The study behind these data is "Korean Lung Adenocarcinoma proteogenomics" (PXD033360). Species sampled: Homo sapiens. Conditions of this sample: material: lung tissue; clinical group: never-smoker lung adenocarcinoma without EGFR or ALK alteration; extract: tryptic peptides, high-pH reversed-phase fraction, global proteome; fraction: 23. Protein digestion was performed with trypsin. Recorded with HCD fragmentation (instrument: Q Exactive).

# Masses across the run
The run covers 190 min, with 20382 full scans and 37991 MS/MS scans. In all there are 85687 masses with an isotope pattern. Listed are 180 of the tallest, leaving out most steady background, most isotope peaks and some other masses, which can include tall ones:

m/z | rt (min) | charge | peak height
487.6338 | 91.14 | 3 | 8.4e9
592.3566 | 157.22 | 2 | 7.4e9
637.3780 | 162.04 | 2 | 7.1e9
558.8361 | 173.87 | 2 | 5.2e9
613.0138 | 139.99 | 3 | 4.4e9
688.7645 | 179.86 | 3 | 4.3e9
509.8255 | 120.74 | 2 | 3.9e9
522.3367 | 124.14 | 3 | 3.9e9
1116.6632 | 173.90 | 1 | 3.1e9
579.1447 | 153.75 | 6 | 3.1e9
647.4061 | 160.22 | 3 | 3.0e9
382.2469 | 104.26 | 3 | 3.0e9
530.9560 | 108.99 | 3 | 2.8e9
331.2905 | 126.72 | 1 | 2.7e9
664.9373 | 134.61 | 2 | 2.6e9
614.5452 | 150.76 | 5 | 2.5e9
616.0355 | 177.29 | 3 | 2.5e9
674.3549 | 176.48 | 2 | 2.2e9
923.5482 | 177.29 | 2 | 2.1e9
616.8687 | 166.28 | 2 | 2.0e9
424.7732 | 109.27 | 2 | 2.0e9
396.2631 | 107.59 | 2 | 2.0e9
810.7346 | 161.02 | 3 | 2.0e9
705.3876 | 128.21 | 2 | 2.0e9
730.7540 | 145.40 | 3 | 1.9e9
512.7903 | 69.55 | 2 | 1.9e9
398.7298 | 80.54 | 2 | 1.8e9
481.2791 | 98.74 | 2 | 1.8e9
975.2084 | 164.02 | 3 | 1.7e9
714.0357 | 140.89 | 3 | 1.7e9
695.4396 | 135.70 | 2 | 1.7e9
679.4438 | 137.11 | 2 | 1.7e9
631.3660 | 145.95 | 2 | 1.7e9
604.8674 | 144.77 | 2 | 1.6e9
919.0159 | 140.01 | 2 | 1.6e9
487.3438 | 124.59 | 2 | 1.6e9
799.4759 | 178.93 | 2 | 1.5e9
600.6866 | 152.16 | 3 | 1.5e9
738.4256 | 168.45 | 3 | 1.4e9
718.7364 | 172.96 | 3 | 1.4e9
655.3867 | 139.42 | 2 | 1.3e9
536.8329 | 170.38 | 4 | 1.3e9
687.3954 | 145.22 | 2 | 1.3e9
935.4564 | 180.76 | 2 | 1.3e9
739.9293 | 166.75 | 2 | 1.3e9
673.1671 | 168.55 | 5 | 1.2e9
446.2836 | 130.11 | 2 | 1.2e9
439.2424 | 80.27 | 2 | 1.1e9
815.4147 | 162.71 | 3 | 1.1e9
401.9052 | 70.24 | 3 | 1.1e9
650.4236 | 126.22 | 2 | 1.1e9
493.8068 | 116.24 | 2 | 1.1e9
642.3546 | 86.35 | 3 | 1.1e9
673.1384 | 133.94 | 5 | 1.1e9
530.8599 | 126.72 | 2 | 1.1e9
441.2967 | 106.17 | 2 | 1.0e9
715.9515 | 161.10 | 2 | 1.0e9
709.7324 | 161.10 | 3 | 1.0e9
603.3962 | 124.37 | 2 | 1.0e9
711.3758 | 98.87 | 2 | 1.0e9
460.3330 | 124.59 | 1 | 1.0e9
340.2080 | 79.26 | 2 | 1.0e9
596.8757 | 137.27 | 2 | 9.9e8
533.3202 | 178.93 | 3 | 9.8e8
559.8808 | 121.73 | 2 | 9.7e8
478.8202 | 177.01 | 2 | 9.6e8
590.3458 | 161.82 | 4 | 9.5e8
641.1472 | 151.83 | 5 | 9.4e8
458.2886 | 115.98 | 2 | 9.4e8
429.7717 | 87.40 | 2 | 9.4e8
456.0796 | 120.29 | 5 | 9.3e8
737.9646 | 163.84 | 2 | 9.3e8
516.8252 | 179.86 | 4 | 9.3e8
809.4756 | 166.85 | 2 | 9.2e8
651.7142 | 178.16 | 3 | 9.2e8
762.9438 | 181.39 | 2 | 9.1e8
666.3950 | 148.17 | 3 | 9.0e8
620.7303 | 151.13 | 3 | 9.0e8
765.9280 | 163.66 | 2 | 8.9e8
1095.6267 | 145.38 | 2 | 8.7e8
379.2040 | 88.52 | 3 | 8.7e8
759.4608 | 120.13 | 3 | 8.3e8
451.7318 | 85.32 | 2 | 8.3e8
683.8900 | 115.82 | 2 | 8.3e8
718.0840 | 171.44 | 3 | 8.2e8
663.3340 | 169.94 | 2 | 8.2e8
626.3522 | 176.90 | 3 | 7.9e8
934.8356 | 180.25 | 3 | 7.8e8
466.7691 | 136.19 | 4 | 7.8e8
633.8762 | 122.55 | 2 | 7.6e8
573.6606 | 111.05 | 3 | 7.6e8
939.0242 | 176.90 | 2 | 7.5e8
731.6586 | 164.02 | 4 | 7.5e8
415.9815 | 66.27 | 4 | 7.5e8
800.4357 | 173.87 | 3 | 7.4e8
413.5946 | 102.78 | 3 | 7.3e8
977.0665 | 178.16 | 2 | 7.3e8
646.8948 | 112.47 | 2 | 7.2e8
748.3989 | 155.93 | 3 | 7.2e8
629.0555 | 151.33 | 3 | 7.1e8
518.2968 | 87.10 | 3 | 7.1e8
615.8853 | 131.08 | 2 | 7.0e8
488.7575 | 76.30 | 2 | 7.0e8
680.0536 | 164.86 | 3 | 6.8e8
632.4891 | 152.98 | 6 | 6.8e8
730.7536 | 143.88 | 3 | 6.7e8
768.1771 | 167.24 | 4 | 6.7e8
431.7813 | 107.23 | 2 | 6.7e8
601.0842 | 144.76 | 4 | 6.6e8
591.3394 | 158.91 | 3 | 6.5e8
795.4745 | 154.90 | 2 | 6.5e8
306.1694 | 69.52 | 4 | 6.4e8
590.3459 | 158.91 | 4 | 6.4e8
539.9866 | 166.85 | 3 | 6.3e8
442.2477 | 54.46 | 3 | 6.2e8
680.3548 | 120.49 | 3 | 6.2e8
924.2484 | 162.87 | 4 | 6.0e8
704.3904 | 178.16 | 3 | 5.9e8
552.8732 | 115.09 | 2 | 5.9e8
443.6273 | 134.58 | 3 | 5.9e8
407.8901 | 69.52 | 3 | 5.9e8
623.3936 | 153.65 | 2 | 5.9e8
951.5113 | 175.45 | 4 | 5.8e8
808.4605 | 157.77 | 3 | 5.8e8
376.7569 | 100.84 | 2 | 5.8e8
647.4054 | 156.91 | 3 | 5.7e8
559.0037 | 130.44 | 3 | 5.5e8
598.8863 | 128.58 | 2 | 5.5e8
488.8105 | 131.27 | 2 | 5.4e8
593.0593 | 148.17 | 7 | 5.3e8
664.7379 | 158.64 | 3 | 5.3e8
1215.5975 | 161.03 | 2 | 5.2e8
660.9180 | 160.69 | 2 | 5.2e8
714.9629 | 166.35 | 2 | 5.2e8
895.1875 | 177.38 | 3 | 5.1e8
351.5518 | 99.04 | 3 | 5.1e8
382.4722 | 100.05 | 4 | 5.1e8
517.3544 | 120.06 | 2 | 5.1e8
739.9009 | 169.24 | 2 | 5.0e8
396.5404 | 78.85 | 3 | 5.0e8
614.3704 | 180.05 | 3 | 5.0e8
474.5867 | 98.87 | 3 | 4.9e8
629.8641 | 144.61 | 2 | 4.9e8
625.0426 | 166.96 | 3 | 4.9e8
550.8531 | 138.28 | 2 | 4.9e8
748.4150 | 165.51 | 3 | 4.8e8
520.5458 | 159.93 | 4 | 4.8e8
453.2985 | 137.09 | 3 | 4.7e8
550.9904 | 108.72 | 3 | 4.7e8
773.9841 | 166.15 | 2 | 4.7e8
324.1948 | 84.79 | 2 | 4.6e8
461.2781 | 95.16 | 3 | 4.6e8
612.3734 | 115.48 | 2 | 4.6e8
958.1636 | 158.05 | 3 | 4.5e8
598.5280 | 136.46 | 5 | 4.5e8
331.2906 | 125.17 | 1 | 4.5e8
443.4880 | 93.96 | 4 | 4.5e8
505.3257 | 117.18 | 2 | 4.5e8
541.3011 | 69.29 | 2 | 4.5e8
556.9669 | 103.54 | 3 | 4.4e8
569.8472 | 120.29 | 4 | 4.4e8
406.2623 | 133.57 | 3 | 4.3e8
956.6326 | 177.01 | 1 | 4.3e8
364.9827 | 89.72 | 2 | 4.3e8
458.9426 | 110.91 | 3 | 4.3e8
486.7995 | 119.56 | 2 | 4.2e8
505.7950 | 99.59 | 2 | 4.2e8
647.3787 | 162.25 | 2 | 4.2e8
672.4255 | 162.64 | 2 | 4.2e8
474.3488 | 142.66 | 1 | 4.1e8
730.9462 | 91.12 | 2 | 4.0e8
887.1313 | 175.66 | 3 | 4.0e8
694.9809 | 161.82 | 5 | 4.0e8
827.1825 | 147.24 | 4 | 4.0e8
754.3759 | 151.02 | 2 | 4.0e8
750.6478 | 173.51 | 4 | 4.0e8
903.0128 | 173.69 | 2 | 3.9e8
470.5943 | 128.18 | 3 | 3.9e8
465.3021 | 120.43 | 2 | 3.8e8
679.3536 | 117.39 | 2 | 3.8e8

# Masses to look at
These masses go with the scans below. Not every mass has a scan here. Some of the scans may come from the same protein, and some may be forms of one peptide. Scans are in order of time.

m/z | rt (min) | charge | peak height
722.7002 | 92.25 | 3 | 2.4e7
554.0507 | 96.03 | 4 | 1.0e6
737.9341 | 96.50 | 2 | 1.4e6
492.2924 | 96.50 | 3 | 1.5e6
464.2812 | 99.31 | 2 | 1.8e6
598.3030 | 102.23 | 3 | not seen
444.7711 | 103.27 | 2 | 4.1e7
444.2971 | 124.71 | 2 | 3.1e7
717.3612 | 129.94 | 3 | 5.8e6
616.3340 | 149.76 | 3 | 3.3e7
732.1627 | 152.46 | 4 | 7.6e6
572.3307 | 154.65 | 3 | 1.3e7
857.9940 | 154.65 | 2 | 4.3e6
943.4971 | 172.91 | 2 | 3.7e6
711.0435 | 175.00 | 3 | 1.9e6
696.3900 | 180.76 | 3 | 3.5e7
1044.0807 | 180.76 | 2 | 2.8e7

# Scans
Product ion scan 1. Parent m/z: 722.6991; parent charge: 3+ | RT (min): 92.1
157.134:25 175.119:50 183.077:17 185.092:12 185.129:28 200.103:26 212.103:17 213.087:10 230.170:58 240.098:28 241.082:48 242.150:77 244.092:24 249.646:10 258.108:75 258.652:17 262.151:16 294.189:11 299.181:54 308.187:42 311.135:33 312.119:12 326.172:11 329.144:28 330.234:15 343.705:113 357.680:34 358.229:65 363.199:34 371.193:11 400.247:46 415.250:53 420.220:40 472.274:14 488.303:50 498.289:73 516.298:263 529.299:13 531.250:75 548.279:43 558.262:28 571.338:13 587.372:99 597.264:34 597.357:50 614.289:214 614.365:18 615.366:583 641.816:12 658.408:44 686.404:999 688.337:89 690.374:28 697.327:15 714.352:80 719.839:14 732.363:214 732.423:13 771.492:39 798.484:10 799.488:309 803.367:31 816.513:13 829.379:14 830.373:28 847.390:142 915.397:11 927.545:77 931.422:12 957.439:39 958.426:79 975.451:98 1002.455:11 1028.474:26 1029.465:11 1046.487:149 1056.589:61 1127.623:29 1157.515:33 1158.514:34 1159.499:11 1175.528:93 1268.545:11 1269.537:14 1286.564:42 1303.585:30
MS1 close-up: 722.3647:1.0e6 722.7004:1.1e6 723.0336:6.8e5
Putative peptide: [TMT6plex]-QGTVALQEAQDTM[Oxidation]QGTSR
Assignment confidence: 90%
Fragment annotation: 175.119 y1 | 262.151 y2 | 363.199 y3 | 420.220 y4 | 548.279 y5 | 358.229 b1 | 415.250 b2 | 516.298 b3 | 615.366 b4 | 686.404 b5 | 799.488 b6 | 927.545 b7 | 1056.589 b8 | 1127.623 b9 | 531.250 y5-17 | 732.363 y7-64 | 847.390 y8-64 | 975.451 y9-64 | 1046.487 y10-64 | 1175.528 y11-64 | 1303.585 y12-64 | 498.289 b3-18 | 597.357 b4-18 | 330.234 a1 | 488.303 a3 | 587.372 a4 | 658.408 a5 | 771.492 a6 | 157.134 internal-AL-28 | 185.129 internal-AL | 200.103 internal-AQ | 240.098 internal-QE-18 | 242.150 internal-LQ | 244.092 internal-QD | 258.108 internal-QE | 311.135 internal-QEA-18 | 329.144 internal-QEA | 371.193 internal-LQE | 230.170 tag ion

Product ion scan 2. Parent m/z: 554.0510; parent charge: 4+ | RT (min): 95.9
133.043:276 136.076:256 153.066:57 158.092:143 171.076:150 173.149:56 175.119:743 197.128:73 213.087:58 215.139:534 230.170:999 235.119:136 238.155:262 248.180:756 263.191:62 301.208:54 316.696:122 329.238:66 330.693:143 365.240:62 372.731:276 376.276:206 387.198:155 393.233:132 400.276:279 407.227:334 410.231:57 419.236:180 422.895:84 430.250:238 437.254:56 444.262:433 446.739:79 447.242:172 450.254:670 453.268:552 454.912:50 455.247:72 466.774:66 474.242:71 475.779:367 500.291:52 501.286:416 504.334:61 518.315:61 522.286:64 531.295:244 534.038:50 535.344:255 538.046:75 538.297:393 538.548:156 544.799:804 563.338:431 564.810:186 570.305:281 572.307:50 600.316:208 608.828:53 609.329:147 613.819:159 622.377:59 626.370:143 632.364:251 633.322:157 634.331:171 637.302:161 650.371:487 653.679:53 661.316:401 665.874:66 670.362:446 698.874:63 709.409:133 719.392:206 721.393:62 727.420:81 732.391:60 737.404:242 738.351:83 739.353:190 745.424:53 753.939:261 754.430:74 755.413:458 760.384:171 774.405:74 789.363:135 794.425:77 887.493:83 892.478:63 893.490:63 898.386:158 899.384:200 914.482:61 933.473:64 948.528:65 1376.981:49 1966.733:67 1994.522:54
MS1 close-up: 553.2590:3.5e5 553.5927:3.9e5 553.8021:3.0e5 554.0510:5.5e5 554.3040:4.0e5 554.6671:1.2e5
Putative peptide: [TMT6plex]-YGISSM[Oxidation]IQSQEK[TMT6plex]PDR
Assignment confidence: 90%
Fragment annotation: 175.119 y1 | 387.198 y3 | 372.731 y4(2+) | 437.254 y5(2+) | 501.286 y6(2+) | 544.799 y7(2+) | 608.828 y8(2+) | 393.233 b1 | 450.254 b2 | 563.338 b3 | 650.371 b4 | 737.404 b5 | 158.092 y1-17 | 600.316 y8-17(2+) | 632.364 b4-18 | 719.392 b5-18 | 365.240 a1 | 535.344 a3 | 622.377 a4 | 709.409 a5 | 538.046 parent-64(4+) | 136.076 imm. Y | 230.170 tag ion
Probable second peptide in the scan: [TMT6plex]-AEAC[Carbamidomethyl]VC[Carbamidomethyl]TYNGQR (3+, m/z 553.26): 430.250 b2 | 474.242 y4 | 637.302 y5 | 661.316 b4 | 738.351 y6 | 760.384 b5 | 898.386 y7

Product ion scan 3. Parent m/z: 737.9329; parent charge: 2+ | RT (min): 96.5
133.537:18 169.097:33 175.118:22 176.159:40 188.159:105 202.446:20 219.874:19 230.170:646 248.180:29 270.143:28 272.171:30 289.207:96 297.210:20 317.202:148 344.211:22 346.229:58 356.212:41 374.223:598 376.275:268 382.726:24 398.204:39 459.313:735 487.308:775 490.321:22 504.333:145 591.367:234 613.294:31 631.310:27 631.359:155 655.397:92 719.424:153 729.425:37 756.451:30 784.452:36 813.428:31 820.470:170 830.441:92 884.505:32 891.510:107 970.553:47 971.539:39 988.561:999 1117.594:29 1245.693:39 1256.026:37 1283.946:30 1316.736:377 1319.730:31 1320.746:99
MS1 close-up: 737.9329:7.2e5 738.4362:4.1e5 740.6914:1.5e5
Putative peptide: [TMT6plex]-SGIPATQSQK[TMT6plex]
Assignment confidence: 99%
Fragment annotation: 376.275 y1 | 504.333 y2 | 591.367 y3 | 719.424 y4 | 820.470 y5 | 891.510 y6 | 988.561 y7 | 317.202 b1 | 374.223 b2 | 487.308 b3 | 655.397 b5 | 756.451 b6 | 884.505 b7 | 971.539 b8 | 970.553 y7-18 | 356.212 b2-18 | 289.207 a1 | 346.229 a2 | 459.313 a3 | 729.425 parent-17(2+) | 169.097 internal-PA | 270.143 internal-PAT | 398.204 internal-PATQ | 613.294 internal-PATQSQ | 230.170 tag ion

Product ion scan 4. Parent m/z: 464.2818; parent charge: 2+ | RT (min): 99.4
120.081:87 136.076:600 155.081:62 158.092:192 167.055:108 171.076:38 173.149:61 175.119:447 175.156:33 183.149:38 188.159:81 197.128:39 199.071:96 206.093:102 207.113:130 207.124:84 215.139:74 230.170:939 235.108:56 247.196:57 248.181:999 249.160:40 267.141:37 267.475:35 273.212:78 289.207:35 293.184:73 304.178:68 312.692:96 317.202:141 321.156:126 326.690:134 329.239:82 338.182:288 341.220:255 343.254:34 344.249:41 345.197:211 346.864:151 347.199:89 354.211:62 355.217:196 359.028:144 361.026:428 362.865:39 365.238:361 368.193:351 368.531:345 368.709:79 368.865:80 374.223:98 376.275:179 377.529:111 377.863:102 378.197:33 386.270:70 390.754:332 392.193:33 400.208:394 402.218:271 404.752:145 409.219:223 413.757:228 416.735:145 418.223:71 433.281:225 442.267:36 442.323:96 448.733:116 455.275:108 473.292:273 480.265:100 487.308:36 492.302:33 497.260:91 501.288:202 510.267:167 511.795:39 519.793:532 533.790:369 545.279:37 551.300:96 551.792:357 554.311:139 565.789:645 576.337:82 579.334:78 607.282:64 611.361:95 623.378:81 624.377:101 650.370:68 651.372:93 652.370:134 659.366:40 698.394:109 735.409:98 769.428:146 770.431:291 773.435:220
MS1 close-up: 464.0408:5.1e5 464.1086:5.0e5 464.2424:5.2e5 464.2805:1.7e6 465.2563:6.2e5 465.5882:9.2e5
Putative peptide: no confident match

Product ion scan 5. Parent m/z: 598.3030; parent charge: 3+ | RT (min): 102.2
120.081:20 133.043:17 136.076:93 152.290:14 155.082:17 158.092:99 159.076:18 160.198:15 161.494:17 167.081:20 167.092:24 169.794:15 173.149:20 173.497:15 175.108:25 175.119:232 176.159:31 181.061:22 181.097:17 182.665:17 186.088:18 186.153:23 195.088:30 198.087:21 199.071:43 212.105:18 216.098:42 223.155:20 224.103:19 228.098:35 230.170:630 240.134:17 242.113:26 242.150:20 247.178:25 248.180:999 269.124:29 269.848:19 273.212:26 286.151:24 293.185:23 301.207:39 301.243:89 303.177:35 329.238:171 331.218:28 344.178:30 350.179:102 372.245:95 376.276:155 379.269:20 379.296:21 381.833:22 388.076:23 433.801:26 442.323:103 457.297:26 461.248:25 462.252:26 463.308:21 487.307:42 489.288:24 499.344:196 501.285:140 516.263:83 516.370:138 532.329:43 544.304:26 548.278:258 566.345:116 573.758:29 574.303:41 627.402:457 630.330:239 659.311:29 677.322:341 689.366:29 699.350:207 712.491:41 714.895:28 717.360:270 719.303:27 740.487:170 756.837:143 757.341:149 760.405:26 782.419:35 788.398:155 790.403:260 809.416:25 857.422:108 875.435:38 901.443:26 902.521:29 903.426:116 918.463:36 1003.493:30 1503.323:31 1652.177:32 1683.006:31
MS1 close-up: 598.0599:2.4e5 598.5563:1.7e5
Putative peptide: [TMT6plex]-AAEESASQIQ[Deamidated]SSAQR
Assignment confidence: 99%
Fragment annotation: 175.119 y1 | 303.177 y2 | 461.248 y4 | 548.278 y5 | 677.322 y6 | 790.403 y7 | 918.463 y8 | 301.207 b1 | 372.245 b2 | 501.285 b3 | 630.330 b4 | 717.360 b5 | 788.398 b6 | 875.435 b7 | 1003.493 b8 | 158.092 y1-17 | 286.151 y2-17 | 659.311 y6-18 | 901.443 y8-17 | 699.350 b5-18 | 857.422 b7-18 | 273.212 a1 | 689.366 a5 | 760.405 a6 | 230.170 tag ion

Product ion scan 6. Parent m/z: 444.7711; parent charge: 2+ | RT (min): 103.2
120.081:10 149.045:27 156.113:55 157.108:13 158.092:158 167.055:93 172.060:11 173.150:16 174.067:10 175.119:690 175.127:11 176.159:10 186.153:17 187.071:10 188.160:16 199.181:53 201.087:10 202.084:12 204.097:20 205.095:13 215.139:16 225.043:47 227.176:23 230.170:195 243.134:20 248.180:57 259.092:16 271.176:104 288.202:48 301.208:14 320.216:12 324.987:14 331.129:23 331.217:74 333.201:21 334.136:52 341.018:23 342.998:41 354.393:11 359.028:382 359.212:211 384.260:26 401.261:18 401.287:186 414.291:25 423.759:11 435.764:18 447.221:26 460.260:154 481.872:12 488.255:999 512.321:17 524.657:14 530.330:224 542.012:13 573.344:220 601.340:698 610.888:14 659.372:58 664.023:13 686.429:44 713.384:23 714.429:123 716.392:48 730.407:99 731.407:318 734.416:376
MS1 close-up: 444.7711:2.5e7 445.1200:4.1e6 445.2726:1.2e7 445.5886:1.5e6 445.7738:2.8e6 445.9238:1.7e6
Putative peptide: no reliable match

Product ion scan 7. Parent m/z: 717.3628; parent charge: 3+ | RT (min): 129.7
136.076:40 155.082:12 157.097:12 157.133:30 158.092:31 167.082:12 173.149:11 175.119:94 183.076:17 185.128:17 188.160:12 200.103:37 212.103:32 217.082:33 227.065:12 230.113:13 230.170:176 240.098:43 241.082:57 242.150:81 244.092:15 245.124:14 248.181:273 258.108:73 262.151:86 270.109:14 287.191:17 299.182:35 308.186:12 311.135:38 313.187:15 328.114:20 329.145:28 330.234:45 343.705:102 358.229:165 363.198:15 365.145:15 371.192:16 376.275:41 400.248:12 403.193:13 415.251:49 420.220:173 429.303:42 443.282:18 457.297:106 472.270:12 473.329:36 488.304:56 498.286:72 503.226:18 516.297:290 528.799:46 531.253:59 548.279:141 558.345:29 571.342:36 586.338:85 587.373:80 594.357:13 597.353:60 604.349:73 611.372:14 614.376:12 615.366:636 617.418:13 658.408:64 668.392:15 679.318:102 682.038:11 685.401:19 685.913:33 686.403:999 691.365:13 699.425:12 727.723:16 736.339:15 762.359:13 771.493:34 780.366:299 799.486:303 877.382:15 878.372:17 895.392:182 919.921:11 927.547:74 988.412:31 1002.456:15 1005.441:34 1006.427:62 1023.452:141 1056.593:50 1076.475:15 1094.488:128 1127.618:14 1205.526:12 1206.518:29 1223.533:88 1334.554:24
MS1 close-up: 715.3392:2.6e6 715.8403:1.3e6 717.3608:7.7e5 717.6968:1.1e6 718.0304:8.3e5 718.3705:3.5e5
Relative to scan 1, this peptide measures about 16.01 Da lighter. Recurring here: that scan's b7, b8, b9, y1, y2, y3, y4 and y5.
Putative peptide: [TMT6plex]-QGTVALQEAQDTMQGTSR
Assignment confidence: 99%
Fragment annotation: 175.119 y1 | 262.151 y2 | 363.198 y3 | 420.220 y4 | 548.279 y5 | 679.318 y6 | 780.366 y7 | 895.392 y8 | 1023.452 y9 | 1094.488 y10 | 1223.533 y11 | 358.229 b1 | 415.251 b2 | 516.297 b3 | 615.366 b4 | 686.403 b5 | 799.486 b6 | 927.547 b7 | 1056.593 b8 | 1127.618 b9 | 158.092 y1-17 | 245.124 y2-17 | 403.193 y4-17 | 531.253 y5-17 | 762.359 y7-18 | 877.382 y8-18 | 878.372 y8-17 | 1005.441 y9-18 | 1006.427 y9-17 | 503.226 y9-18(2+) | 1076.475 y10-18 | 1205.526 y11-18 | 1334.554 y12-17 | 498.286 b3-18 | 597.353 b4-18 | 668.392 b5-18 | 330.234 a1 | 488.304 a3 | 587.373 a4 | 658.408 a5 | 771.493 a6 | 157.133 internal-AL-28 | 185.128 internal-AL | 200.103 internal-AQ | 217.082 internal-DT | 230.113 internal-QE-28 | 240.098 internal-QE-18 | 242.150 internal-LQ | 244.092 internal-QD | 258.108 internal-QE | 311.135 internal-QEA-18 | 313.187 internal-ALQ | 329.145 internal-QEA | 371.192 internal-LQE | 230.170 tag ion

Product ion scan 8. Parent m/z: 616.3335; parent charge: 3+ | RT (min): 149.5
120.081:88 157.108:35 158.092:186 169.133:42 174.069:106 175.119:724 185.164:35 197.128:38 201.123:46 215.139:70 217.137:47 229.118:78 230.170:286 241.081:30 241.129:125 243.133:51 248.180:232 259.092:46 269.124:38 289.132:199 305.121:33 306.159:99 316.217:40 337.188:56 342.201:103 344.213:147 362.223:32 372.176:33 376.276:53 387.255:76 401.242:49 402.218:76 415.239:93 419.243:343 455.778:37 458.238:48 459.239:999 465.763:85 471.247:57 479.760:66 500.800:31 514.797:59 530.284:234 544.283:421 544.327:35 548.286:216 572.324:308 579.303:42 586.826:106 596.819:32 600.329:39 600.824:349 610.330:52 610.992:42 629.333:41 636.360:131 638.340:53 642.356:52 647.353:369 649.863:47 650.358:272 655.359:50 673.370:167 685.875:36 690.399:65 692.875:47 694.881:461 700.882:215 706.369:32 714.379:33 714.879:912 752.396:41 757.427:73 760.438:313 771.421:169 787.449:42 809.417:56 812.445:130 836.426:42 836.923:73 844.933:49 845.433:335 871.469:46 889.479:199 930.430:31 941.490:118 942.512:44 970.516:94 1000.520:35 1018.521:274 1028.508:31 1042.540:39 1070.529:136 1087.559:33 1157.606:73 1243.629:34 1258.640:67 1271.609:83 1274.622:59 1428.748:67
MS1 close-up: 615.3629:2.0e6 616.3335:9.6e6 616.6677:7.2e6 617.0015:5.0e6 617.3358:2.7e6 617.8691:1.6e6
Putative peptide: [TMT6plex]-NDLTREEIVELMR
Assignment confidence: 99%
Fragment annotation: 175.119 y1 | 306.159 y2 | 419.243 y3 | 548.286 y4 | 647.353 y5 | 760.438 y6 | 889.479 y7 | 1018.521 y8 | 638.340 y10(2+) | 694.881 y11(2+) | 752.396 y12(2+) | 344.213 b1 | 459.239 b2 | 572.324 b3 | 673.370 b4 | 415.239 b5(2+) | 479.760 b6(2+) | 1087.559 b7 | 544.283 b7(2+) | 600.824 b8(2+) | 650.358 b9(2+) | 1428.748 b10 | 714.879 b10(2+) | 771.421 b11(2+) | 157.108 y1-18 | 158.092 y1-17 | 289.132 y2-17 | 402.218 y3-17 | 871.469 y7-18 | 1000.520 y8-18 | 1157.606 y9-17 | 579.303 y9-17(2+) | 1258.640 y10-17 | 685.875 y11-18(2+) | 655.359 b4-18 | 812.445 b5-17 | 941.490 b6-17 | 471.247 b6-17(2+) | 1070.529 b7-17 | 706.369 b10-17(2+) | 316.217 a1 | 544.327 a3 | 610.330 parent-18(3+) | 197.128 internal-LT-18 | 201.123 internal-DL-28 | 215.139 internal-LT | 229.118 internal-DL | 241.081 internal-EE-18 | 243.133 internal-EI | 259.092 internal-EE | 342.201 internal-EIV | 372.176 internal-EEI | 230.170 tag ion

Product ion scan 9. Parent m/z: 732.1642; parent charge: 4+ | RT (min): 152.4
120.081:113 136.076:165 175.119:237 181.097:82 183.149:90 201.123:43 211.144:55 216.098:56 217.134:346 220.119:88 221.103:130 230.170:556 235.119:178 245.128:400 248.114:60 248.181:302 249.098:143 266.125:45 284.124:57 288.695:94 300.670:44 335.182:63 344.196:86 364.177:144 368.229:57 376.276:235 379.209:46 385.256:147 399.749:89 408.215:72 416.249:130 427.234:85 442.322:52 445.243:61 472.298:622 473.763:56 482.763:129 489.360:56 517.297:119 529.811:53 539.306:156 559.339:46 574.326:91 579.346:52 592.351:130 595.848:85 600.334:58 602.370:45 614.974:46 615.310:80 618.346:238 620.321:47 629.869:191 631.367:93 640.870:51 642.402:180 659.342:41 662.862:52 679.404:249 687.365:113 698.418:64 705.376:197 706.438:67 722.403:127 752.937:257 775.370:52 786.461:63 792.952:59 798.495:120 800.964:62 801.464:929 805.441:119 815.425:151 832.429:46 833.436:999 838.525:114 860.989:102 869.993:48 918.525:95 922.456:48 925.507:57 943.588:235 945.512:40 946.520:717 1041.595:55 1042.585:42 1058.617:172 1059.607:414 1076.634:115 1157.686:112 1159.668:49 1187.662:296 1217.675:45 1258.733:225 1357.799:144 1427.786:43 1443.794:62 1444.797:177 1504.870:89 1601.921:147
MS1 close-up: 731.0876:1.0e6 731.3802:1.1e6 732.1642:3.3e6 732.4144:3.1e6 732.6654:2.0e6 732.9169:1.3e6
Putative peptide: [TMT6plex]-WTTSQLLQHPFVTVDSNK[TMT6plex]PIR
Assignment confidence: 99%
Fragment annotation: 175.119 y1 | 385.256 y3 | 943.588 y6 | 472.298 y6(2+) | 1058.617 y7 | 529.811 y7(2+) | 1157.686 y8 | 579.346 y8(2+) | 1258.733 y9 | 629.869 y9(2+) | 1357.799 y10 | 679.404 y10(2+) | 1504.870 y11 | 752.937 y11(2+) | 1601.921 y12 | 801.464 y12(2+) | 869.993 y13(2+) | 416.249 b1 | 517.297 b2 | 618.346 b3 | 705.376 b4 | 833.436 b5 | 946.520 b6 | 1059.607 b7 | 1187.662 b8 | 662.862 b9(2+) | 368.229 y3-17 | 792.952 y12-17(2+) | 860.989 y13-18(2+) | 600.334 b3-18 | 687.365 b4-18 | 815.425 b5-18 | 1041.595 b7-18 | 1042.585 b7-17 | 925.507 b14-18(2+) | 805.441 a5 | 918.525 a6 | 1159.668 a8 | 183.149 internal-PI-28 | 201.123 internal-VT | 211.144 internal-PI | 216.098 internal-SQ | 217.134 internal-PF-28 | 235.119 internal-HP | 245.128 internal-PF | 266.125 internal-QH | 344.196 internal-PFV | 379.209 internal-LQH | 445.243 internal-PFVT | 559.339 internal-SNK[TMT6plex] | 659.342 internal-PFVTVD | 120.081 imm. F | 230.170 tag ion

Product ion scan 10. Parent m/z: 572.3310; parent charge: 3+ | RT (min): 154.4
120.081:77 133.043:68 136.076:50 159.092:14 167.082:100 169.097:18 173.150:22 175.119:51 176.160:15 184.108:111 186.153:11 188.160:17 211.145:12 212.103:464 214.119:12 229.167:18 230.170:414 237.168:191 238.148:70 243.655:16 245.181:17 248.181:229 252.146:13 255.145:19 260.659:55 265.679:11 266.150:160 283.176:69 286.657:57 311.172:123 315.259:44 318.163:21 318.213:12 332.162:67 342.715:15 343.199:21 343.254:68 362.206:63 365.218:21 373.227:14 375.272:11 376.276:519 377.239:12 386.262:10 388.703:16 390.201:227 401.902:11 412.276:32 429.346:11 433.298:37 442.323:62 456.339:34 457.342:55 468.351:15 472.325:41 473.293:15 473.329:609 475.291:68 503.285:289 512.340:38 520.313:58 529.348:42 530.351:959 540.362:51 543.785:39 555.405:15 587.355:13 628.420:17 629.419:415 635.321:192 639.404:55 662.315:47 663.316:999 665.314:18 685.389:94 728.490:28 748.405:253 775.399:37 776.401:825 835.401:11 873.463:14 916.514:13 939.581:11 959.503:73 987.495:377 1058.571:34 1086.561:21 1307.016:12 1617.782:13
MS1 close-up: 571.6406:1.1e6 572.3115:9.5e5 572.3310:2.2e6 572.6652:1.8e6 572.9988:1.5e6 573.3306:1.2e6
Putative peptide: [TMT6plex]-C[Carbamidomethyl]LC[Carbamidomethyl]LPNVVGPK[TMT6plex]
Assignment confidence: 99%
Fragment annotation: 376.276 y1 | 473.329 y2 | 237.168 y2(2+) | 530.351 y3 | 265.679 y3(2+) | 629.419 y4 | 728.490 y5 | 939.581 y7 | 390.201 b1 | 503.285 b2 | 663.316 b3 | 776.401 b4 | 987.495 b6 | 1086.561 b7 | 512.340 y3-18 | 362.206 a1 | 475.291 a2 | 635.321 a3 | 748.405 a4 | 959.503 a6 | 1058.571 a7 | 184.108 internal-PN-28 | 211.145 internal-LP | 212.103 internal-PN | 214.119 internal-NV | 311.172 internal-PNV | 133.043 imm. C(cam) | 230.170 tag ion

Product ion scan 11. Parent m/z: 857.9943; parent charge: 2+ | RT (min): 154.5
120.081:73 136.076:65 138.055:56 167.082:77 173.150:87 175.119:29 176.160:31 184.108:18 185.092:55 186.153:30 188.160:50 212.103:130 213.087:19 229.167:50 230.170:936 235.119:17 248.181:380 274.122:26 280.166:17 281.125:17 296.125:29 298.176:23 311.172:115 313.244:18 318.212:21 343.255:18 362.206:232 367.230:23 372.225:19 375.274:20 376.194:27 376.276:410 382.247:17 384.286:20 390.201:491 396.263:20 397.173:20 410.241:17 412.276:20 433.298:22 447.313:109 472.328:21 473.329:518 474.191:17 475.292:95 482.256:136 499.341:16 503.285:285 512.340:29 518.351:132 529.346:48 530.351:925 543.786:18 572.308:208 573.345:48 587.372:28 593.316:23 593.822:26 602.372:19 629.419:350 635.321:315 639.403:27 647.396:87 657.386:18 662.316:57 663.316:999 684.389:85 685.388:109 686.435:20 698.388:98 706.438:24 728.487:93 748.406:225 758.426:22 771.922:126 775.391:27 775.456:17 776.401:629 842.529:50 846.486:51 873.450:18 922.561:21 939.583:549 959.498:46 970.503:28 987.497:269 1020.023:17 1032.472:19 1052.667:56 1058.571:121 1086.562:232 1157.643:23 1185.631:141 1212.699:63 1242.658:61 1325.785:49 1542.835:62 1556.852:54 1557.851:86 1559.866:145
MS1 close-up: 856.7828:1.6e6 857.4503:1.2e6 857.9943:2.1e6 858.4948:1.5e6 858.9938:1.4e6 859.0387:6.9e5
The same neutral mass as scan 10, in a different charge state and at about the same time. The peaks in common include that scan's b6, b7, y1, y2, y3, y4, y5 and y7.
Putative peptide: [TMT6plex]-C[Carbamidomethyl]LC[Carbamidomethyl]LPNVVGPK[TMT6plex]
Assignment confidence: 99%
Fragment annotation: 376.276 y1 | 473.329 y2 | 530.351 y3 | 629.419 y4 | 728.487 y5 | 842.529 y6 | 939.583 y7 | 1052.667 y8 | 1212.699 y9 | 1325.785 y10 | 390.201 b1 | 503.285 b2 | 663.316 b3 | 776.401 b4 | 873.450 b5 | 987.497 b6 | 1086.562 b7 | 1185.631 b8 | 1242.658 b9 | 512.340 y3-18 | 922.561 y7-17 | 362.206 a1 | 475.292 a2 | 635.321 a3 | 748.406 a4 | 959.498 a6 | 1058.571 a7 | 1157.643 a8 | 184.108 internal-PN-28 | 212.103 internal-PN | 274.122 internal-LC[Carbamidomethyl] | 311.172 internal-PNV | 410.241 internal-PNVV | 230.170 tag ion

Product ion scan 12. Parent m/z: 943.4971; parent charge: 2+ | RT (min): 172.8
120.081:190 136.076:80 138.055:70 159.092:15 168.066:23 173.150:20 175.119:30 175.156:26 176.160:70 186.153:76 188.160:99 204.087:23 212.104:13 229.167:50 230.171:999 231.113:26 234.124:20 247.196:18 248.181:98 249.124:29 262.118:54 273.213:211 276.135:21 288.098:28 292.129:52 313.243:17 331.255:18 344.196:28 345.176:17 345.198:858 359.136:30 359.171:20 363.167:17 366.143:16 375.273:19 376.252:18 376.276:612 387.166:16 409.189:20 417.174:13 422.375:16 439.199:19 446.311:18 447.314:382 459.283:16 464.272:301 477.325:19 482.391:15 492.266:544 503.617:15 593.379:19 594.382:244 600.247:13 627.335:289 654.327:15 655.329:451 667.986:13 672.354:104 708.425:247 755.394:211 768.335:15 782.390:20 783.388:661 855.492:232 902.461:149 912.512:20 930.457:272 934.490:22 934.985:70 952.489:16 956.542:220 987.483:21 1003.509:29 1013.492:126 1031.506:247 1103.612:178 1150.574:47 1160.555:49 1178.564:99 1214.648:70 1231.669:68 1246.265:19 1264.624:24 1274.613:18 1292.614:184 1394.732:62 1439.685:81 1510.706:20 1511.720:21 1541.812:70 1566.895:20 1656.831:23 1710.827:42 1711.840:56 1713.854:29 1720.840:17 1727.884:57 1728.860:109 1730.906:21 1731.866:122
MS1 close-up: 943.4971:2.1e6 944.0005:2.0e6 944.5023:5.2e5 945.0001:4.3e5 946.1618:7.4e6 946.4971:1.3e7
Putative peptide: [TMT6plex]-DFYQFTFNFAK[TMT6plex]
Assignment confidence: 99%
Fragment annotation: 376.276 y1 | 447.314 y2 | 594.382 y3 | 708.425 y4 | 855.492 y5 | 956.542 y6 | 1103.612 y7 | 1231.669 y8 | 1394.732 y9 | 1541.812 y10 | 345.198 b1 | 492.266 b2 | 655.329 b3 | 783.388 b4 | 930.457 b5 | 1031.506 b6 | 1178.564 b7 | 1292.614 b8 | 1439.685 b9 | 1214.648 y8-17 | 1013.492 b6-18 | 1160.555 b7-18 | 1274.613 b8-18 | 464.272 a2 | 627.335 a3 | 755.394 a4 | 902.461 a5 | 1003.509 a6 | 1150.574 a7 | 1264.624 a8 | 934.490 parent-18(2+) | 934.985 parent-17(2+) | 231.113 internal-FT-18 | 234.124 internal-FN-28 | 249.124 internal-FT | 262.118 internal-FN | 276.135 internal-QF | 292.129 internal-YQ | 363.167 internal-TFN | 409.189 internal-FNF | 439.199 internal-FYQ | 120.081 imm. F | 136.076 imm. Y | 230.171 tag ion

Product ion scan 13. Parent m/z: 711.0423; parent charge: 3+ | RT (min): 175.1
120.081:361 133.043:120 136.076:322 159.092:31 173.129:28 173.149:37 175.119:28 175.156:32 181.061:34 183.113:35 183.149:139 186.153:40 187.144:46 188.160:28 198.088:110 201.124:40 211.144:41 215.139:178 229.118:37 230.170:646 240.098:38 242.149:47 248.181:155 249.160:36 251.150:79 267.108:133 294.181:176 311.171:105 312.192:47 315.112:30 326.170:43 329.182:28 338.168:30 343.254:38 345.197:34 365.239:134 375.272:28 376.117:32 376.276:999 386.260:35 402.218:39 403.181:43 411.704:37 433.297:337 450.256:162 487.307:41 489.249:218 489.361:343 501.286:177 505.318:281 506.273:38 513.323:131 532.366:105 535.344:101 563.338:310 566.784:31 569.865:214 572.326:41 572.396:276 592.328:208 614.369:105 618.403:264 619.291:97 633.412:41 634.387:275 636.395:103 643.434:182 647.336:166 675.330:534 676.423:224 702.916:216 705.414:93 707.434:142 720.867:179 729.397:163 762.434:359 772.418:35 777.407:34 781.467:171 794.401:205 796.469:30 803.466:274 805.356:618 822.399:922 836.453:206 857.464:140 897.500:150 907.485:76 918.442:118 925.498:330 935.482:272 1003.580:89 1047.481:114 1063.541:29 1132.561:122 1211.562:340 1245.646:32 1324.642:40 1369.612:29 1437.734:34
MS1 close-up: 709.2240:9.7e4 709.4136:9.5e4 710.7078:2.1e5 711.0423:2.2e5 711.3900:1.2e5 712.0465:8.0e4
Putative peptide: [TMT6plex]-DGSWFIQSLC[Carbamidomethyl]AM[Oxidation]LK[TMT6plex] via the M+1 peak
Assignment confidence: 99%
Fragment annotation: 376.276 y1 | 489.361 y2 | 636.395 y3 | 707.434 y4 | 345.197 b1 | 402.218 b2 | 489.249 b3 | 675.330 b4 | 822.399 b5 | 935.482 b6 | 1063.541 b7 | 572.396 y3-64 | 643.434 y4-64 | 803.466 y5-64 | 1003.580 y7-64 | 1132.561 b8-18 | 1245.646 b9-18 | 647.336 a4 | 794.401 a5 | 907.485 a6 | 311.171 internal-IQS-18 | 329.182 internal-IQS | 120.081 imm. F | 133.043 imm. C(cam) | 159.092 imm. W | 230.170 tag ion

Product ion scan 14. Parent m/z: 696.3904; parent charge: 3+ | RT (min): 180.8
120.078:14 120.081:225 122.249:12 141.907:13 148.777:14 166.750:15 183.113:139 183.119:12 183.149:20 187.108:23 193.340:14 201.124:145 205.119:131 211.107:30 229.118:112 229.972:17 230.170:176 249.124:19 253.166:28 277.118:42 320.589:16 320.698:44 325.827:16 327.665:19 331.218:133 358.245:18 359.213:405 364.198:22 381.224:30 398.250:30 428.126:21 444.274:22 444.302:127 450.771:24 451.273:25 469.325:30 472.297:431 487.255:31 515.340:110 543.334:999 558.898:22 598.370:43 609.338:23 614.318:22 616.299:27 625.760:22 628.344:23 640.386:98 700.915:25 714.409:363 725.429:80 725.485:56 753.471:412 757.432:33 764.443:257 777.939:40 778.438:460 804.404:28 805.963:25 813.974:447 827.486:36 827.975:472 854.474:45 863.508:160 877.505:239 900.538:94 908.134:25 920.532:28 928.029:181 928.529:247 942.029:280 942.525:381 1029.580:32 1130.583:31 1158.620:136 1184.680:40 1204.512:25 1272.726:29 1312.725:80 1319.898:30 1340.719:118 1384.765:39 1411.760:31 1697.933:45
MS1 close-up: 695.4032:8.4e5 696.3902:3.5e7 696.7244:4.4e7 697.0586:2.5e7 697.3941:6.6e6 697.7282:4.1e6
Putative peptide: [TMT6plex]-ELAPLFEELRQVVEVS
Assignment confidence: 99%
Fragment annotation: 205.119 y2 | 359.213 b1 | 472.297 b2 | 543.334 b3 | 640.386 b4 | 753.471 b5 | 900.538 b6 | 1029.580 b7 | 1158.620 b8 | 714.409 b10(2+) | 778.438 b11(2+) | 827.975 b12(2+) | 877.505 b13(2+) | 942.029 b14(2+) | 187.108 y2-18 | 331.218 a1 | 444.302 a2 | 515.340 a3 | 201.124 internal-VE-28 | 211.107 internal-VE-18 | 229.118 internal-VE | 249.124 internal-FE-28 | 277.118 internal-FE | 398.250 internal-LRQ | 487.255 internal-PLFE | 616.299 internal-PLFEE | 120.081 imm. F | 230.170 tag ion | 942.525 b14(2+) iso1

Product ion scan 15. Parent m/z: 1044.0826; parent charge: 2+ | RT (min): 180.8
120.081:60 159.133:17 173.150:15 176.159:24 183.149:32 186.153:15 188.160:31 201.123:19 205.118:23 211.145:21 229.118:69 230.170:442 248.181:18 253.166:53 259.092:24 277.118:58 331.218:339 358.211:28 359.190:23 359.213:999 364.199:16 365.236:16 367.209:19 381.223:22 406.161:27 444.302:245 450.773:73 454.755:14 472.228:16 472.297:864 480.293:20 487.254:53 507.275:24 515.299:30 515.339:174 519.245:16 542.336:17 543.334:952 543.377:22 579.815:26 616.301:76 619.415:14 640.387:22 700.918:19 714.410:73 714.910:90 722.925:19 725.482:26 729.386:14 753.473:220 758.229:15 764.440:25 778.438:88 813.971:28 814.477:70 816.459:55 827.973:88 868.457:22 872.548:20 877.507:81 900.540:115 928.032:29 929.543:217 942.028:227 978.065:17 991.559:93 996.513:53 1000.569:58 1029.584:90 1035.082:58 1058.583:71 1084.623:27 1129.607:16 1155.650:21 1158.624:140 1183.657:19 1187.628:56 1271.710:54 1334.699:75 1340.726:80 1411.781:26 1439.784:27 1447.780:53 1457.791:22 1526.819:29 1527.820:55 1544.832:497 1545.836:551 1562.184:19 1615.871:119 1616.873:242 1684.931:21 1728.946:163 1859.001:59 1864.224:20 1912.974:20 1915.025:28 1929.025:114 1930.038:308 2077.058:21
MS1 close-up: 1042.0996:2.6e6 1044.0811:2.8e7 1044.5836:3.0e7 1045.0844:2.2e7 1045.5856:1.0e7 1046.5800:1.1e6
Same neutral mass as scan 14, in a different charge state and at about the same time. Recurring here: that scan's b7, b8, b10(2+), b11(2+), b12(2+), b13(2+), b14(2+) and y2.
Putative peptide: [TMT6plex]-ELAPLFEELRQVVEVS
Assignment confidence: 99%
Fragment annotation: 205.118 y2 | 816.459 y7 | 929.543 y8 | 1058.583 y9 | 1187.628 y10 | 1334.699 y11 | 1447.780 y12 | 1544.832 y13 | 1615.871 y14 | 1728.946 y15 | 359.213 b1 | 472.297 b2 | 543.334 b3 | 640.387 b4 | 753.473 b5 | 900.540 b6 | 1029.584 b7 | 1158.624 b8 | 1271.710 b9 | 714.410 b10(2+) | 778.438 b11(2+) | 827.973 b12(2+) | 877.507 b13(2+) | 942.028 b14(2+) | 991.559 b15(2+) | 1526.819 y13-18 | 331.218 a1 | 444.302 a2 | 515.339 a3 | 872.548 a6 | 1035.082 parent-18(2+) | 183.149 internal-PL-28 | 201.123 internal-VE-28 | 211.145 internal-PL | 229.118 internal-VE | 259.092 internal-EE | 277.118 internal-FE | 358.211 internal-PLF | 406.161 internal-FEE | 487.254 internal-PLFE | 519.245 internal-LFEE | 616.301 internal-PLFEE | 729.386 internal-PLFEEL | 120.081 imm. F | 230.170 tag ion | 714.910 b10(2+) iso1 | 1545.836 y13 iso1

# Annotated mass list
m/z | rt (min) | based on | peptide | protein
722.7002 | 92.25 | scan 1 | [TMT6plex]-QGTVALQEAQDTM[Oxidation]QGTSR | LAMB3
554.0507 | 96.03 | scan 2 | [TMT6plex]-YGISSM[Oxidation]IQSQEK[TMT6plex]PDR | DARS1
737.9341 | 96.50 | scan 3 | [TMT6plex]-SGIPATQSQK[TMT6plex] | LAMB3
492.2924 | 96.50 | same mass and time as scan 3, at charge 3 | [TMT6plex]-SGIPATQSQK[TMT6plex] | LAMB3
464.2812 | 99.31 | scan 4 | no label | -
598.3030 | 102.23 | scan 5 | [TMT6plex]-AAEESASQIQ[Deamidated]SSAQR | LAMB3
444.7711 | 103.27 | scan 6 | no label | -
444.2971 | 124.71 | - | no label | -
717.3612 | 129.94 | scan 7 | [TMT6plex]-QGTVALQEAQDTMQGTSR | LAMB3
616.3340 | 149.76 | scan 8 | [TMT6plex]-NDLTREEIVELMR | CASP3
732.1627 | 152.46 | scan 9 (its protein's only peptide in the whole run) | [TMT6plex]-WTTSQLLQHPFVTVDSNK[TMT6plex]PIR | SLK (rests on one peptide)
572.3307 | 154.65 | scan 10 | [TMT6plex]-C[Carbamidomethyl]LC[Carbamidomethyl]LPNVVGPK[TMT6plex] | LAMB3
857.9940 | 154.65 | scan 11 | [TMT6plex]-C[Carbamidomethyl]LC[Carbamidomethyl]LPNVVGPK[TMT6plex] | LAMB3
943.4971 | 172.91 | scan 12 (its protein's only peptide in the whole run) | [TMT6plex]-DFYQFTFNFAK[TMT6plex] | DCUN1D1 (rests on one peptide)
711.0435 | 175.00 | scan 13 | [TMT6plex]-DGSWFIQSLC[Carbamidomethyl]AM[Oxidation]LK[TMT6plex] via the M+1 peak | CASP3
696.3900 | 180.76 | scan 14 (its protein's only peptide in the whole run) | [TMT6plex]-ELAPLFEELRQVVEVS | LAMTOR3 (rests on one peptide)
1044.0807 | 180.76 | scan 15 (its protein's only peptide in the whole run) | [TMT6plex]-ELAPLFEELRQVVEVS | LAMTOR3 (rests on one peptide)

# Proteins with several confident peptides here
- Scans 1, 3, 5, 7, 10 and 11: 4 peptides of Laminin subunit beta-3 (LAMB3, Q13751). These scans cover residues 198-207, 451-461, 855-869 and 989-1006 of its 1172 residues.
- Scans 8 and 13: 2 peptides of Caspase-3 (CASP3, P42574). These scans cover residues 89-101 and 211-224 of its 277 residues.